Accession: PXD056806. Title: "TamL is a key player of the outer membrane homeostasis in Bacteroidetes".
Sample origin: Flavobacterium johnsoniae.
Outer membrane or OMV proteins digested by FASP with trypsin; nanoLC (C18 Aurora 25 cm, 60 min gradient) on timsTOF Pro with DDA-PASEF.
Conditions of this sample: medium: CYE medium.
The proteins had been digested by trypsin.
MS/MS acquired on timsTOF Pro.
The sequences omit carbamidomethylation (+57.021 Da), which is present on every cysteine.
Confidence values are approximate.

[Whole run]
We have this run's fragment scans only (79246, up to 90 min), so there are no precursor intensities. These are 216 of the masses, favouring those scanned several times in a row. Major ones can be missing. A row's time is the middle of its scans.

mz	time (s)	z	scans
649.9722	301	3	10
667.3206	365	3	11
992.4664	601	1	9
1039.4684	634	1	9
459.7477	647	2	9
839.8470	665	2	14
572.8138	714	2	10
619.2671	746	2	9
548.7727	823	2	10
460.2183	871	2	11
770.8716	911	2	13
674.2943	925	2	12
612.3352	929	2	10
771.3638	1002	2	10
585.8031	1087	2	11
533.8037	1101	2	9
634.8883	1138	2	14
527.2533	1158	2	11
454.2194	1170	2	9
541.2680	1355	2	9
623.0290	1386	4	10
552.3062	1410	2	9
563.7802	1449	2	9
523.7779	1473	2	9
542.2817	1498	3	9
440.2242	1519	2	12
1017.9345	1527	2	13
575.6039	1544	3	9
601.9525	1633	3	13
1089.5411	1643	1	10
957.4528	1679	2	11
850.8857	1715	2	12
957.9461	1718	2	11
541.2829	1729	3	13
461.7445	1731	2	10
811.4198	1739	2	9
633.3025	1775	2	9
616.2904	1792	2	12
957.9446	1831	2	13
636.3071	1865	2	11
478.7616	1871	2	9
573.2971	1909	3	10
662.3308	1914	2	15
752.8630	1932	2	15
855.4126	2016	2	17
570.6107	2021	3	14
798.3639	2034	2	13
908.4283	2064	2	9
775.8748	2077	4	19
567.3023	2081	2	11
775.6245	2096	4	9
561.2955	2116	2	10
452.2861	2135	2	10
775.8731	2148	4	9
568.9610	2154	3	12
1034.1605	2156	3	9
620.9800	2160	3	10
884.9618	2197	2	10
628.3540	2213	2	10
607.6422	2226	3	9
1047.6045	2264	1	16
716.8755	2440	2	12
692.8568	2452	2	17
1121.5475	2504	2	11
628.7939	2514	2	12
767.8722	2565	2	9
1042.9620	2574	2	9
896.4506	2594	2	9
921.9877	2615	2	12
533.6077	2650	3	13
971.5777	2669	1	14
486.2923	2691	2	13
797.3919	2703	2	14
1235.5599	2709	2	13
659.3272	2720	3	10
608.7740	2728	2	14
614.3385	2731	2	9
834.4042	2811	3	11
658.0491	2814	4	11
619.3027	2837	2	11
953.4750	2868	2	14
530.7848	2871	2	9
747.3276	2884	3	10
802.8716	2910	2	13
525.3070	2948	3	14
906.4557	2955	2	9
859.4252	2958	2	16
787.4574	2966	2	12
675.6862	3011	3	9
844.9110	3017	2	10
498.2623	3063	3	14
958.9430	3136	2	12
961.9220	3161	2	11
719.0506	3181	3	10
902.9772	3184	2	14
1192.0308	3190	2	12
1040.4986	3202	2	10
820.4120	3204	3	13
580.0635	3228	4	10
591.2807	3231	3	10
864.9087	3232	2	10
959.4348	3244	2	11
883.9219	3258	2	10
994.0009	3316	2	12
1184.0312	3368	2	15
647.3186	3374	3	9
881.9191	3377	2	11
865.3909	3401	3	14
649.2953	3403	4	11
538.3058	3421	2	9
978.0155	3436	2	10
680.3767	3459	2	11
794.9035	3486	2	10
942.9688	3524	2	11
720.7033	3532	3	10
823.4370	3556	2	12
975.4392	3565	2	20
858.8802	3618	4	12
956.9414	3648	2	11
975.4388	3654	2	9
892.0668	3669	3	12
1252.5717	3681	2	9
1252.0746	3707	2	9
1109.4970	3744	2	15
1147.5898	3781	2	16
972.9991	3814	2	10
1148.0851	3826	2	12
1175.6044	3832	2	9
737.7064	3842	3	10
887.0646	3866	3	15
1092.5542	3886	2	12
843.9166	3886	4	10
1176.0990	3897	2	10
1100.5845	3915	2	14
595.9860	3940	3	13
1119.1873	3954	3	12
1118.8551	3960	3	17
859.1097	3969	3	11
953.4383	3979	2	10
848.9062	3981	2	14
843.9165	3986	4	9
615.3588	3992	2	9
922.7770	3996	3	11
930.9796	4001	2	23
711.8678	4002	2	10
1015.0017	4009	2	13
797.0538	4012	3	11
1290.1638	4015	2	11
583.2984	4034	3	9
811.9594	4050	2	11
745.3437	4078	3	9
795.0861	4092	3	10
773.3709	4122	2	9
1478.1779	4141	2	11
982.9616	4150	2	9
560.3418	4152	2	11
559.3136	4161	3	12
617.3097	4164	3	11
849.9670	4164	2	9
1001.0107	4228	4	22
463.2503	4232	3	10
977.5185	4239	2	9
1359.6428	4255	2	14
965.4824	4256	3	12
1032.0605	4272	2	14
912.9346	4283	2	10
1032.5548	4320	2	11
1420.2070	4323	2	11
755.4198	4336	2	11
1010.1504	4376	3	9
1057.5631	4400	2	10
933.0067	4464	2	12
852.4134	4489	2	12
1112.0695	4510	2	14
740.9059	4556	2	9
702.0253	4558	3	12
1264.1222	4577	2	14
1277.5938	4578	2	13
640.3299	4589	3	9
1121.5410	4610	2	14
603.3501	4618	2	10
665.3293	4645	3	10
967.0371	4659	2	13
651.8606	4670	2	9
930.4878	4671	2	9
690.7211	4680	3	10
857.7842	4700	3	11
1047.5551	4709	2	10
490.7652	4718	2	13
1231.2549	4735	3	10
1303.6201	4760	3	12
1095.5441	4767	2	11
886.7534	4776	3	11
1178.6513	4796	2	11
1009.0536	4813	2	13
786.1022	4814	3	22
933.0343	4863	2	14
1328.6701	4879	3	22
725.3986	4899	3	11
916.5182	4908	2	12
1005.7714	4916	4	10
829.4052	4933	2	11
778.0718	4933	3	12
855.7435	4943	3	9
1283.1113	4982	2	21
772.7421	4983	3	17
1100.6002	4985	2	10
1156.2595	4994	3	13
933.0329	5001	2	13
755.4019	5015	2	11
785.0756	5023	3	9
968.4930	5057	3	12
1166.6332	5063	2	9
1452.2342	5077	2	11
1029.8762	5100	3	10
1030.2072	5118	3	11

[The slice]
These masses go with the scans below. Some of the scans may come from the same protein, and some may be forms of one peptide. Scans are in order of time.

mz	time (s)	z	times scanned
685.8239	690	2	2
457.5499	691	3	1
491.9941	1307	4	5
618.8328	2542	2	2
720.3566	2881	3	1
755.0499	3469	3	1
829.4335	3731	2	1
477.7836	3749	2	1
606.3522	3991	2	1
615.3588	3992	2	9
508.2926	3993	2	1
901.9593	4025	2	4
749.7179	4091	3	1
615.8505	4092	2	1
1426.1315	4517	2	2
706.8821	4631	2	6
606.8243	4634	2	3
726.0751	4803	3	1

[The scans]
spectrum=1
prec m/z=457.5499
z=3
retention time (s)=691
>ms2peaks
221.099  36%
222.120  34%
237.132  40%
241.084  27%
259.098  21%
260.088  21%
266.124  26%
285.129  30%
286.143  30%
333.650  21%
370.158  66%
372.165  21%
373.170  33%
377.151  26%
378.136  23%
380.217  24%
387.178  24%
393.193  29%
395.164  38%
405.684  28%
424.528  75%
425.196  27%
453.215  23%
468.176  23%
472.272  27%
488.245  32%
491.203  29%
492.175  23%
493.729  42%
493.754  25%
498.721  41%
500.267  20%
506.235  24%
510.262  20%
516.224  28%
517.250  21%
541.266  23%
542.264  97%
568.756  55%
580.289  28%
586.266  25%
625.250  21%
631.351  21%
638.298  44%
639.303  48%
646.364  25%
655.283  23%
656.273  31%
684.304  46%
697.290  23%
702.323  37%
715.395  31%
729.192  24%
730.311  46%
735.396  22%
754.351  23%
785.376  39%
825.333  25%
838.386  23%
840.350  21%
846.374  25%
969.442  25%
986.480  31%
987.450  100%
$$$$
Match: VHFSDGSVHQ(deam)EK
Chance of being right: 0.25
Matched peaks:
  237.132 b_2
  393.193 y_7^2
  424.528 y_11^3
  542.264 y_4
  586.266 b_5
  702.323 a_7
  730.311 b_7
  785.376 y_7
  969.442 y_9-H2O
  987.450 y_9

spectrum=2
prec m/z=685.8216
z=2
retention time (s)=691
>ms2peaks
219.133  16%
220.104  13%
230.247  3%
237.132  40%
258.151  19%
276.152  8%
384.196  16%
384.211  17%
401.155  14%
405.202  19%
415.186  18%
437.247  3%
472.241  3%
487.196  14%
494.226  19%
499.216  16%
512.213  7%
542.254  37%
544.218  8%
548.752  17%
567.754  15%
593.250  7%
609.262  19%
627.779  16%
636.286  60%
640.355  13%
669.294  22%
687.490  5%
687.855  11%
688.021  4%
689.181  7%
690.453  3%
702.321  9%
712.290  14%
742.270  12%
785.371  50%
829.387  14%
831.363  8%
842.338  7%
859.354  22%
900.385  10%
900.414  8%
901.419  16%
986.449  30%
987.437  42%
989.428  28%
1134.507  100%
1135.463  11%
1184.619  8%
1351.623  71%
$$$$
Match: VHFSDGSVHQ(deam)EK
Chance of being right: 0.98
Matched peaks:
  237.132 b_2
  276.152 y_2
  384.196 b_3
  405.202 y_3
  487.196 internal HFSD
  494.226 y_9^2
  542.254 y_4
  567.754 y_10^2
  627.779 y_11-NH3^2
  636.286 y_11^2
  785.371 y_7
  829.387 b_8
  900.414 y_8
  987.437 y_9
  1134.507 y_10

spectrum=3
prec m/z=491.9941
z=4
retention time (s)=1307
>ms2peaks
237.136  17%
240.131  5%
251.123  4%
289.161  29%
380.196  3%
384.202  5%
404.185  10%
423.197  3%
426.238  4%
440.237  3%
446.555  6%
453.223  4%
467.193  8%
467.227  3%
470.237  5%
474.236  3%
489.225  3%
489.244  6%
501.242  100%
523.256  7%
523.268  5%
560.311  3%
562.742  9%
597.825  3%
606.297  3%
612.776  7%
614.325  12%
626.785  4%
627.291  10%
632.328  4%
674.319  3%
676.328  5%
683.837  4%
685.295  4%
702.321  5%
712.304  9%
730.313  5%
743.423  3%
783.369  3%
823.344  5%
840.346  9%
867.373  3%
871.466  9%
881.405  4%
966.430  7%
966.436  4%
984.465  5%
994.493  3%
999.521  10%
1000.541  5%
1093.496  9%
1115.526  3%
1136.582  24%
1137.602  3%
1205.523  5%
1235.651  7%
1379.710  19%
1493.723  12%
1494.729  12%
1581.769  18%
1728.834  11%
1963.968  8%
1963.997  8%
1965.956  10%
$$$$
Against scan 2, the neutral mass is about 594.32 Da heavier. Shared peaks include scan 2's b_2 and b_3. Moved by the same mass: scan 2's y_3 to 999.521 (y_8 here), y_4 to 1136.582 (y_9 here), y_7 to 1379.710 (y_12 here), y_8 to 1494.729 (y_13 here), y_9 to 1581.769 (y_14 here).
Match: VHFSDGSVHQEKLPDNR
Chance of being right: 0.99
Matched peaks:
  237.136 b_2
  251.123 y_4^2
  289.161 y_2
  384.202 b_3
  404.185 y_3
  453.223 b_4-H2O
  467.227 y_16^4
  501.242 y_4
  614.325 y_5
  676.328 b_12^2
  702.321 a_7
  712.304 b_7-H2O
  730.313 b_7
  871.466 y_7
  966.436 b_9
  999.521 y_8
  1136.582 y_9
  1205.523 b_11-H2O
  1235.651 y_10
  1379.710 y_12
  1494.729 y_13
  1581.769 y_14
  1728.834 y_15

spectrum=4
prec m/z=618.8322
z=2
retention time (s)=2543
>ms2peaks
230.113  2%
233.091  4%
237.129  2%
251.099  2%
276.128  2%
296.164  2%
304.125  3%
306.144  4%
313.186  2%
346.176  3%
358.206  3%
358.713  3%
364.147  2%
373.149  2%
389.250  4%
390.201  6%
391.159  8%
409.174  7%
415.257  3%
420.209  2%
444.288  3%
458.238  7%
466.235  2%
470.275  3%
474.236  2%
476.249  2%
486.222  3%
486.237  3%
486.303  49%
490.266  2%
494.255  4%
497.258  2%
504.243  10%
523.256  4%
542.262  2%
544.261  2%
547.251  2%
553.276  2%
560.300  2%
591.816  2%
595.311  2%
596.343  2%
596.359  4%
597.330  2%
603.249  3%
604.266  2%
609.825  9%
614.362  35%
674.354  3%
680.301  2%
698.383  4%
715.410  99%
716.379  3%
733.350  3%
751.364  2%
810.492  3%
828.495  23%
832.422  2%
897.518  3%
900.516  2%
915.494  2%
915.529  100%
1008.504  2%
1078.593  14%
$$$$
Match: no peptide assigned

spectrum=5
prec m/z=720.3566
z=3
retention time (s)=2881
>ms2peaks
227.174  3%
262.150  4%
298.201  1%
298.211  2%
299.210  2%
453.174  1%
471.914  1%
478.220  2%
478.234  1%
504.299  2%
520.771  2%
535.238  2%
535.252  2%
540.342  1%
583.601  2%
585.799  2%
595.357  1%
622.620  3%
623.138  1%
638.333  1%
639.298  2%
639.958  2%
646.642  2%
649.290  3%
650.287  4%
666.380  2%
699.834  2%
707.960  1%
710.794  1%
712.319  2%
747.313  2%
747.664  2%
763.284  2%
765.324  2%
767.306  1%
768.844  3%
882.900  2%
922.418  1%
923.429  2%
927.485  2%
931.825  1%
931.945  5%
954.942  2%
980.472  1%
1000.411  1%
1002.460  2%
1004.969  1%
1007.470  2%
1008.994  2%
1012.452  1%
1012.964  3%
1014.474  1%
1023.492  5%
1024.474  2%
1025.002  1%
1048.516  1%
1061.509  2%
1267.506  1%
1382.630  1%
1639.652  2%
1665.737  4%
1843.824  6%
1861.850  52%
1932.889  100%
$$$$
Match: LIAPVELRN(deam)GTTEDNGTDSR
Chance of being right: 0.95
Matched peaks:
  227.174 b_2
  262.150 y_2
  298.211 b_3
  478.220 y_4
  504.299 b_9^2
  535.252 y_5
  595.357 internal PVELR
  649.290 y_6
  712.319 y_13^2
  768.844 y_14^2
  882.900 y_16^2
  922.418 y_17-H2O^2
  1014.474 y_19-H2O^2
  1023.492 y_19^2
  1267.506 y_12
  1665.737 y_15
  1843.824 y_17-H2O
  1861.850 y_17
  1932.889 y_18

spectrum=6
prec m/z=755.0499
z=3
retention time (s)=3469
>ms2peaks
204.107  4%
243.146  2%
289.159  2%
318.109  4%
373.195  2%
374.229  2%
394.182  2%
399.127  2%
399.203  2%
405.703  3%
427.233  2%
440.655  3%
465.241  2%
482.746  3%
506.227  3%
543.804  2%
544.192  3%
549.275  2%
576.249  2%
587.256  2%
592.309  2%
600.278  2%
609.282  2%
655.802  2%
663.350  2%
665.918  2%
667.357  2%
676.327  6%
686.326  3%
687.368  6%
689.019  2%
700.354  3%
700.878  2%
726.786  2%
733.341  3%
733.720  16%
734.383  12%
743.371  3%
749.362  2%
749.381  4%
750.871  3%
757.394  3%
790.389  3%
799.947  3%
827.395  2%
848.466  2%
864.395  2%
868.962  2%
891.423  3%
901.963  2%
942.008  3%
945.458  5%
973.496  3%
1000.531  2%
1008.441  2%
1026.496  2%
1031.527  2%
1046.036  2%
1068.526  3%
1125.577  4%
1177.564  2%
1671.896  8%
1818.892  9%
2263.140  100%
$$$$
Match: TTNKM(ox)GELTANLHAYIDQVK
Chance of being right: 0.90
Matched peaks:
  427.233 b_4-H2O
  543.804 y_9^2
  592.309 y_10-NH3^2
  733.720 parent-CH4SO^3
  749.381 parent-NH3^3
  891.423 b_8
  945.458 b_17^2
  973.496 y_8
  1177.564 b_11
  1671.896 y_15
  1818.892 y_16
  2263.140 parent

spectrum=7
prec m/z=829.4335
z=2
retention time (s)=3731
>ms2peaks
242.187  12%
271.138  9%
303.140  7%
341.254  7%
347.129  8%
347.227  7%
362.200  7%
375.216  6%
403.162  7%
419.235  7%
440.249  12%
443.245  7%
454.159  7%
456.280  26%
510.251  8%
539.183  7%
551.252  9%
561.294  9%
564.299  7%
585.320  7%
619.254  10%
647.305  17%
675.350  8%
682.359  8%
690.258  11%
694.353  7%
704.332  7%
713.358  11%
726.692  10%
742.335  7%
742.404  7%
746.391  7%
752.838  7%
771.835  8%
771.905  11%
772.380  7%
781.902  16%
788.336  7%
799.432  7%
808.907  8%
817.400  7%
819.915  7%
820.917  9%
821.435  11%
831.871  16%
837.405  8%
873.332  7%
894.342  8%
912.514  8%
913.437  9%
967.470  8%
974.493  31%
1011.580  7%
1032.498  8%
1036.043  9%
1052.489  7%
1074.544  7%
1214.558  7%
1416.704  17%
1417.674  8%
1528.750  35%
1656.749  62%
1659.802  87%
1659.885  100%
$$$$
Match: LKVDEVN(deam)LVSSYYK
Chance of being right: 0.99
Matched peaks:
  242.187 b_2
  341.254 b_3
  456.280 b_4
  585.320 b_5
  647.305 y_5
  799.432 b_7
  820.917 parent-NH3^2
  912.514 b_8
  974.493 y_8
  1011.580 b_9
  1416.704 y_12

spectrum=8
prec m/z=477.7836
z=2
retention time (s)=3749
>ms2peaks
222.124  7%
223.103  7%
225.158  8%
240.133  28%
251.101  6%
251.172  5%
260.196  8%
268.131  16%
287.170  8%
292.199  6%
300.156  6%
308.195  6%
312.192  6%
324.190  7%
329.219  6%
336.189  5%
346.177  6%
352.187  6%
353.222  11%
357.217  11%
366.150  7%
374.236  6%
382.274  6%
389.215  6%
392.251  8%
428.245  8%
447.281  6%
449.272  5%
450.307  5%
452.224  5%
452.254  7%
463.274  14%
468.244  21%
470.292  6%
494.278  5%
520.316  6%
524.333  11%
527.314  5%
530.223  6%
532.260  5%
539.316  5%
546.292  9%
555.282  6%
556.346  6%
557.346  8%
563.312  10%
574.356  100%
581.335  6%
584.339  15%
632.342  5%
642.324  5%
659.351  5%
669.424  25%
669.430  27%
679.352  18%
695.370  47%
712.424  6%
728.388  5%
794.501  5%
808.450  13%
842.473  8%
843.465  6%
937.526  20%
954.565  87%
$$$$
Match: GD(-h2o)IISLNLK
Chance of being right: 0.75
Alternative assignments: GDIIS(-h2o)LNLK 0.05
The site of the modification is ambiguous.
Matched peaks for the first candidate:
  240.133 a_3
  260.196 y_2
  268.131 b_3
  324.190 internal D(-h2o)II
  357.217 y_3-NH3
  374.236 y_3
  392.251 y_7-NH3^2
  449.272 y_8^2
  468.244 b_5
  470.292 y_4-NH3
  556.346 y_5-H2O
  563.312 b_6-H2O
  574.356 y_5
  581.335 b_6
  669.430 y_6-H2O
  695.370 b_7
  808.450 b_8
  954.565 parent

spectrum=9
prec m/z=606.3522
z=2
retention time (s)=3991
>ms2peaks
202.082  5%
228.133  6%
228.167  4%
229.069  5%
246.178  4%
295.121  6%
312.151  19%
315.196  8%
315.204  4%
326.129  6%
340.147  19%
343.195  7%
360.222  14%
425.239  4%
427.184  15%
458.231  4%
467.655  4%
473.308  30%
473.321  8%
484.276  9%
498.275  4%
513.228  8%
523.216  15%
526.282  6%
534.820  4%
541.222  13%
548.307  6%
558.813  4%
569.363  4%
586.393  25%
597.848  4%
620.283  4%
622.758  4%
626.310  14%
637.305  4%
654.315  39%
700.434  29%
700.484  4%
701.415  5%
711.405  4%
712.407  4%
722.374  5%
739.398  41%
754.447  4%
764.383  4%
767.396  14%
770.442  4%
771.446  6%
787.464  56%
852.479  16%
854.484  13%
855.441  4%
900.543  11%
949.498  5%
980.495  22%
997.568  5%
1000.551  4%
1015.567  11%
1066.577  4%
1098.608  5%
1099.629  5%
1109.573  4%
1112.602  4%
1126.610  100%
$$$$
Match: LT(-h2o)DISNIINVK
Chance of being right: 0.75
Alternative assignments: LTD(-h2o)ISNIINVK 0.10
The site of the modification is ambiguous.
Matched peaks for the first candidate:
  202.082 internal SN
  228.133 internal NI
  246.178 y_2
  312.151 b_3
  343.195 y_3-NH3
  360.222 y_3
  425.239 b_4
  473.308 y_4
  569.363 y_5-NH3
  586.393 y_5
  597.848 parent-NH3^2
  626.310 b_6
  700.434 y_6
  711.405 a_7
  722.374 b_7-NH3
  739.398 b_7
  770.442 y_7-NH3
  787.464 y_7
  852.479 b_8
  900.543 y_8
  949.498 b_9-NH3
  997.568 y_9-H2O
  1015.567 y_9
  1098.608 y_10

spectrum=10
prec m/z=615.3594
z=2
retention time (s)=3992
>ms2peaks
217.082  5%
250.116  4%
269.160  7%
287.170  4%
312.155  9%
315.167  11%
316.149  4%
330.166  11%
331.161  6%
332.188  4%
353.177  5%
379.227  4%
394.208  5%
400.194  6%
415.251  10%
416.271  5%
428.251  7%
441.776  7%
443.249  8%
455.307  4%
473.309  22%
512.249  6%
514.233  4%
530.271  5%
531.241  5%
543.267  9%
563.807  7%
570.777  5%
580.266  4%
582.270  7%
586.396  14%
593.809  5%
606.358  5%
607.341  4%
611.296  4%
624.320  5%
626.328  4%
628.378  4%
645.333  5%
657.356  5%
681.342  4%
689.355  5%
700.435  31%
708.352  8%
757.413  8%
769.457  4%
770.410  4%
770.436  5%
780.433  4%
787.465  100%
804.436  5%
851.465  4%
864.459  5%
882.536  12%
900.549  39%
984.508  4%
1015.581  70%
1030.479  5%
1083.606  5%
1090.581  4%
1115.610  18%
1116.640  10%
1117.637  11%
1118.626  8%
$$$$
Match: LTDISNIINVK
Chance of being right: 0.99
Matched peaks:
  217.082 internal TD
  312.155 b_3-H2O
  315.167 internal ISN
  316.149 internal DIS
  330.166 b_3
  428.251 internal ISNI
  441.776 y_8-H2O^2
  443.249 b_4
  473.309 y_4
  586.396 y_5
  606.358 parent-H2O^2
  700.435 y_6
  757.413 b_7
  769.457 y_7-H2O
  770.436 y_7-NH3
  787.465 y_7
  882.536 y_8-H2O
  900.549 y_8
  1015.581 y_9
  1083.606 b_10
  1116.640 y_10
  1117.637 y_10 M+1

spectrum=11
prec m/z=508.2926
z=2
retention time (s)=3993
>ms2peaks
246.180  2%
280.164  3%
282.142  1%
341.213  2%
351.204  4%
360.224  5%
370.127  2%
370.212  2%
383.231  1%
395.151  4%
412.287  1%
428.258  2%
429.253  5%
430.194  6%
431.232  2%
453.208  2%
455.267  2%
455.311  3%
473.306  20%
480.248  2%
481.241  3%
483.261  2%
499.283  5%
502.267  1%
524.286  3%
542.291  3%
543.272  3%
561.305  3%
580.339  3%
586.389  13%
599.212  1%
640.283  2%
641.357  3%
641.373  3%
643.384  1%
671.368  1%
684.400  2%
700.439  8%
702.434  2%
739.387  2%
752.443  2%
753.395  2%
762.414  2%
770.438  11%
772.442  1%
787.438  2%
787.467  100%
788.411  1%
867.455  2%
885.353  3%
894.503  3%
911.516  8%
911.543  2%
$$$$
Against scan 10, this peptide measures about 214.13 Da lighter. Shared peaks include that scan's y_4, y_5, y_6 and y_7. Moved by the same mass: scan 10's b_7 to 543.272 (b_5 here).
Match: DISNIINVK
Chance of being right: 0.99
Matched peaks:
  246.180 y_2
  360.224 y_3
  430.194 b_4
  473.306 y_4
  499.283 parent-H2O^2
  543.272 b_5
  586.389 y_5
  700.439 y_6
  770.438 y_7-NH3
  787.467 y_7

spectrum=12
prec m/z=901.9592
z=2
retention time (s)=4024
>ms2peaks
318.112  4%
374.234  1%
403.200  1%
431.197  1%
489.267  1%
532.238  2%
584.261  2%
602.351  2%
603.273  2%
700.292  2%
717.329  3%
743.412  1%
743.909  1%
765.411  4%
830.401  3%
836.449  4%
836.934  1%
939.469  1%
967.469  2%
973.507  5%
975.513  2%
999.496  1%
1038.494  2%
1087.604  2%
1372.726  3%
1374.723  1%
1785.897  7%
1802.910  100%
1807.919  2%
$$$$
Compared with scan 6, the neutral mass is about 460.22 Da lighter. The peaks in common include scan 6's y_8. Moved by the same mass: that scan's b_8 to 431.197 (b_4 here), b_11 to 717.329 (b_7 here).
Match: MGELTANLHAYIDQVK
Chance of being right: 0.99
Matched peaks:
  318.112 b_3
  374.234 y_3
  403.200 a_4
  431.197 b_4
  489.267 y_4
  532.238 b_5
  602.351 y_5
  603.273 b_6
  700.292 b_7-NH3
  717.329 b_7
  743.412 y_13^2
  743.909 y_13^2 M+1
  765.411 y_6
  830.401 b_8
  836.449 y_7
  939.469 a_9
  967.469 b_9
  973.507 y_8
  1038.494 b_10
  1372.726 y_12
  1802.910 parent

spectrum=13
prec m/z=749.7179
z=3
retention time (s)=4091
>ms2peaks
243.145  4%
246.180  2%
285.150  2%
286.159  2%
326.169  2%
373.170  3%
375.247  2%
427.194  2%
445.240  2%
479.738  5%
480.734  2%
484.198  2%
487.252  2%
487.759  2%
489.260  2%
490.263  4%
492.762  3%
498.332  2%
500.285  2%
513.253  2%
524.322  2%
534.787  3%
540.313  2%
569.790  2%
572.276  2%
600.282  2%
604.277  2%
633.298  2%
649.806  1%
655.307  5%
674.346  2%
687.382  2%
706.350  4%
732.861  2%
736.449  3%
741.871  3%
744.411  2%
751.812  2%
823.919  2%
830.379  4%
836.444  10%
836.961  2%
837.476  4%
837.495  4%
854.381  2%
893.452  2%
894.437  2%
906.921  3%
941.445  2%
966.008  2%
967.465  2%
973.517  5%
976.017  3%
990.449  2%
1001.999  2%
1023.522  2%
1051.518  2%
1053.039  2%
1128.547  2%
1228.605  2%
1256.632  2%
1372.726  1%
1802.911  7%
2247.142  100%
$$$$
Against scan 12, the neutral mass is about 444.23 Da heavier. Shared peaks include that scan's y_4, y_7, y_8 and y_12.
Match: TTNKMGELTANLHAYIDQVK
Chance of being right: 0.90
Matched peaks:
  246.180 y_2
  373.170 b_7-NH3^2
  445.240 b_4
  479.738 b_9-H2O^2
  487.252 y_8^2
  489.260 y_4
  534.787 y_9-H2O^2
  572.276 b_11-H2O^2
  633.298 b_6
  706.350 b_13^2
  732.861 b_14-H2O^2
  741.871 b_14^2
  836.444 y_7
  893.452 y_16-NH3^2
  966.008 y_17^2
  973.517 y_8
  1256.632 b_12-H2O
  1372.726 y_12
  1802.911 y_16
  2247.142 parent

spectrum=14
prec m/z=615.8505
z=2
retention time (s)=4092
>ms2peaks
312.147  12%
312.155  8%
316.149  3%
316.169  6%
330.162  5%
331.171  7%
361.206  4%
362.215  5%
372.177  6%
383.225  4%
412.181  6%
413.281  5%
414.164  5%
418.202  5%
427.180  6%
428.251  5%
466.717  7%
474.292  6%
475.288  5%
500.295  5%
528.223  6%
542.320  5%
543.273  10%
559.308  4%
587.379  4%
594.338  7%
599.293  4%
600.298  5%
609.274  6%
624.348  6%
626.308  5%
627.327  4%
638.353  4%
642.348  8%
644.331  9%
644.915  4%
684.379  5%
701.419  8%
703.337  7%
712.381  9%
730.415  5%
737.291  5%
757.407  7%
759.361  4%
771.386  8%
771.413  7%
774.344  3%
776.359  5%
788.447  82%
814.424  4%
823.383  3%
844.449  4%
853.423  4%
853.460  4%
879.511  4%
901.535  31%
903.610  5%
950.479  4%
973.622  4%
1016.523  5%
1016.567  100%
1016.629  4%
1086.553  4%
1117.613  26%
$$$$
Relative to scan 10, the neutral mass is about 0.98 Da heavier. Recurring here: scan 10's b_3 and b_7. Moved by the same mass: scan 10's y_4 to 474.292, y_5 to 587.379, y_6 to 701.419, y_7 to 788.447, y_8 to 901.535.
Match: LTDISNIIN(deam)VK
Chance of being right: 0.95
Matched peaks:
  312.155 b_3-H2O
  316.149 internal DIS
  330.162 b_3
  361.206 y_3
  428.251 internal ISNI
  474.292 y_4
  559.308 y_10^2
  587.379 y_5
  626.308 b_6-H2O
  644.331 b_6
  684.379 y_6-NH3
  701.419 y_6
  757.407 b_7
  771.413 y_7-NH3
  788.447 y_7
  853.460 b_8-NH3
  901.535 y_8
  1016.567 y_9
  1117.613 y_10

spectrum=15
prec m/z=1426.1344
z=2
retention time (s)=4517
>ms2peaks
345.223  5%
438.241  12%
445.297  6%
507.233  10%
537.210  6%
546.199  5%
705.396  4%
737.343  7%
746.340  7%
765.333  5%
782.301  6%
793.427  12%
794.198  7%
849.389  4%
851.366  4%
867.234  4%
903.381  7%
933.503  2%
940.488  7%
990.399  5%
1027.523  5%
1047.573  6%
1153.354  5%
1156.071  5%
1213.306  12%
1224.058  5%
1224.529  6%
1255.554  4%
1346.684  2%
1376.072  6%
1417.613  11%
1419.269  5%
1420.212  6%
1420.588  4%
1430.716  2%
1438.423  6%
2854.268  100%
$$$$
Match: GNSFMAGVSSSTEYDYQSFGANIGFSK
Chance of being right: 0.60
Matched peaks:
  438.241 y_4
  537.210 b_5
  746.340 b_8-H2O
  793.427 y_8
  851.366 b_9
  940.488 y_9
  1027.523 y_10
  1417.613 parent-NH3^2

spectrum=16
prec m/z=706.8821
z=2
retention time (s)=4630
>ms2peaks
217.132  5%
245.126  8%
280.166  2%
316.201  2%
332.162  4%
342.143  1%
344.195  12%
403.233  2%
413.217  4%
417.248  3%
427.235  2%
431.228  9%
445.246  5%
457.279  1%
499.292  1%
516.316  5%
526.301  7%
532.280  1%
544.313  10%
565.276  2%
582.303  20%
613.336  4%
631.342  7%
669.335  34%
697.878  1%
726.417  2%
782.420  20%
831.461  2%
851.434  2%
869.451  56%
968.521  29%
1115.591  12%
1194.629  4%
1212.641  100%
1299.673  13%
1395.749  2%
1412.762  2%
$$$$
Match: LSPFVSLSPFYR
Chance of being right: 0.99
Matched peaks:
  280.166 b_3-H2O
  332.162 internal SPF
  344.195 internal PFV
  417.248 a_4
  427.235 b_4-H2O
  431.228 internal SPFV
  445.246 b_4
  516.316 a_5
  526.301 b_5-H2O
  544.313 b_5
  565.276 y_4-NH3
  582.303 y_4
  613.336 b_6-H2O
  631.342 b_6
  669.335 y_5
  697.878 parent-H2O^2
  726.417 b_7-H2O
  782.420 y_6
  831.461 b_8
  851.434 y_7-H2O
  869.451 y_7
  968.521 y_8
  1115.591 y_9
  1194.629 y_10-H2O
  1212.641 y_10
  1299.673 y_11
  1412.762 parent

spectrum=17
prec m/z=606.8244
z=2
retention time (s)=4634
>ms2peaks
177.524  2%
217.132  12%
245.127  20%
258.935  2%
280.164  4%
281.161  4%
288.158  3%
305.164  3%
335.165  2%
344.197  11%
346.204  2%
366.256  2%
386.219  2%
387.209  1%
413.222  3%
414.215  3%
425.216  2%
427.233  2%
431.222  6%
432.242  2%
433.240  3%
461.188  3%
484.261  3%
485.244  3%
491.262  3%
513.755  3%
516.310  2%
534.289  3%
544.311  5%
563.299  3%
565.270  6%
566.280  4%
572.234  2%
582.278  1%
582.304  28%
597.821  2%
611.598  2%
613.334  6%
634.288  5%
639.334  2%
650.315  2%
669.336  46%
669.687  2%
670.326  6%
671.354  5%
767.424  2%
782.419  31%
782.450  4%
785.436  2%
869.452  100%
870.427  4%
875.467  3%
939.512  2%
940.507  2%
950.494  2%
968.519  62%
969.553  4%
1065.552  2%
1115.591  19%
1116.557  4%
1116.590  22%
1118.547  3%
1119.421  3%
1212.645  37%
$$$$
Relative to scan 16, the neutral mass is about 200.12 Da lighter. The peaks in common include scan 16's y_4, y_5, y_6, y_7, y_8 and y_9. Moved by the same mass: that scan's b_4 to 245.127 (b_2 here), b_5 to 344.197 (b_3 here).
Match: PFVSLSPFYR
Chance of being right: 0.99
Matched peaks:
  217.132 a_2
  245.127 b_2
  288.158 internal SLS
  344.197 b_3
  413.222 b_4-H2O
  544.311 b_5
  582.304 y_4
  597.821 parent-H2O^2
  613.334 b_6-H2O
  669.336 y_5
  782.419 y_6
  869.452 y_7
  875.467 b_8
  968.519 y_8
  1115.591 y_9
  1116.590 y_9 M+1
  1212.645 parent

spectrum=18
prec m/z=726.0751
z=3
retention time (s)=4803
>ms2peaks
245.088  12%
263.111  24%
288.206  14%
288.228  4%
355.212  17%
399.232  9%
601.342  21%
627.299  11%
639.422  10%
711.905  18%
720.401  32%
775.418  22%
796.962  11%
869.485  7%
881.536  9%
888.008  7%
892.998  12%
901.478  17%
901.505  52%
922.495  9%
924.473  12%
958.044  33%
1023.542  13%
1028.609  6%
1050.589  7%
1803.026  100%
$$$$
Match: FNLPNGLLGISKFNMIEIR
Chance of being right: 0.90
Matched peaks:
  245.088 b_2-NH3
  288.206 y_2
  399.232 y_3-H2O
  601.342 y_16^3
  720.401 parent-NH3^3
  775.418 y_6
  869.485 b_8
  892.998 y_16-NH3^2
  901.505 y_16^2
  922.495 y_7
  958.044 y_17^2
  1050.589 y_8

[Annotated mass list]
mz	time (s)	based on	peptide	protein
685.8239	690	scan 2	VHFSDGSVHQ(deam)EK	DUF3570 domain-containing protein (A0A1M5W928)
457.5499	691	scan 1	VHFSDGSVHQ(deam)EK (only a guess)	DUF3570 domain-containing protein (A0A1M5W928), if the peptide is right
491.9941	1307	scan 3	VHFSDGSVHQEKLPDNR	DUF3570 domain-containing protein (A0A1M5W928)
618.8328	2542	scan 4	unassigned	-
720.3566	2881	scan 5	LIAPVELRN(deam)GTTEDNGTDSR	DUF3570 domain-containing protein (A0A1M5W928)
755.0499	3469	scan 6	TTNKM(ox)GELTANLHAYIDQVK	DUF3570 domain-containing protein (A0A1M5W928)
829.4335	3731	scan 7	LKVDEVN(deam)LVSSYYK	DUF3570 domain-containing protein (A0A1M5W928)
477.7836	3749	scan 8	GD(-h2o)IISLNLK (site uncertain)	DUF3570 domain-containing protein (A0A1M5W928)
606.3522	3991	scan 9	LT(-h2o)DISNIINVK (site uncertain)	DUF3570 domain-containing protein (A0A1M5W928)
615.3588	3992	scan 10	LTDISNIINVK	DUF3570 domain-containing protein (A0A1M5W928)
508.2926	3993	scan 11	DISNIINVK	DUF3570 domain-containing protein (A0A1M5W928)
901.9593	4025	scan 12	MGELTANLHAYIDQVK	DUF3570 domain-containing protein (A0A1M5W928)
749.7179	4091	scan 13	TTNKMGELTANLHAYIDQVK	DUF3570 domain-containing protein (A0A1M5W928)
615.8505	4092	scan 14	LTDISNIIN(deam)VK	DUF3570 domain-containing protein (A0A1M5W928)
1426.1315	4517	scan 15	GNSFMAGVSSSTEYDYQSFGANIGFSK (uncertain)	DUF3570 domain-containing protein (A0A1M5W928), if the peptide is right
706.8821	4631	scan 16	LSPFVSLSPFYR	DUF3570 domain-containing protein (A0A1M5W928)
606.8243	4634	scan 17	PFVSLSPFYR	DUF3570 domain-containing protein (A0A1M5W928)
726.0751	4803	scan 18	FNLPNGLLGISKFNMIEIR	DUF3570 domain-containing protein (A0A1M5W928)

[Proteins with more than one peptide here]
- Scans 2, 3, 5, 6, 7, 8, 9, 10, 11, 12, 13, 14, 16, 17 and 18: 12 peptides of DUF3570 domain-containing protein (SAMN05444388_12510, A0A1M5W928). These scans cover residues 32-45, 62-72, 159-198, 237-253, 298-309, 352-370 and 382-390 of its 392 residues. Scans 1 and 15 may belong here too.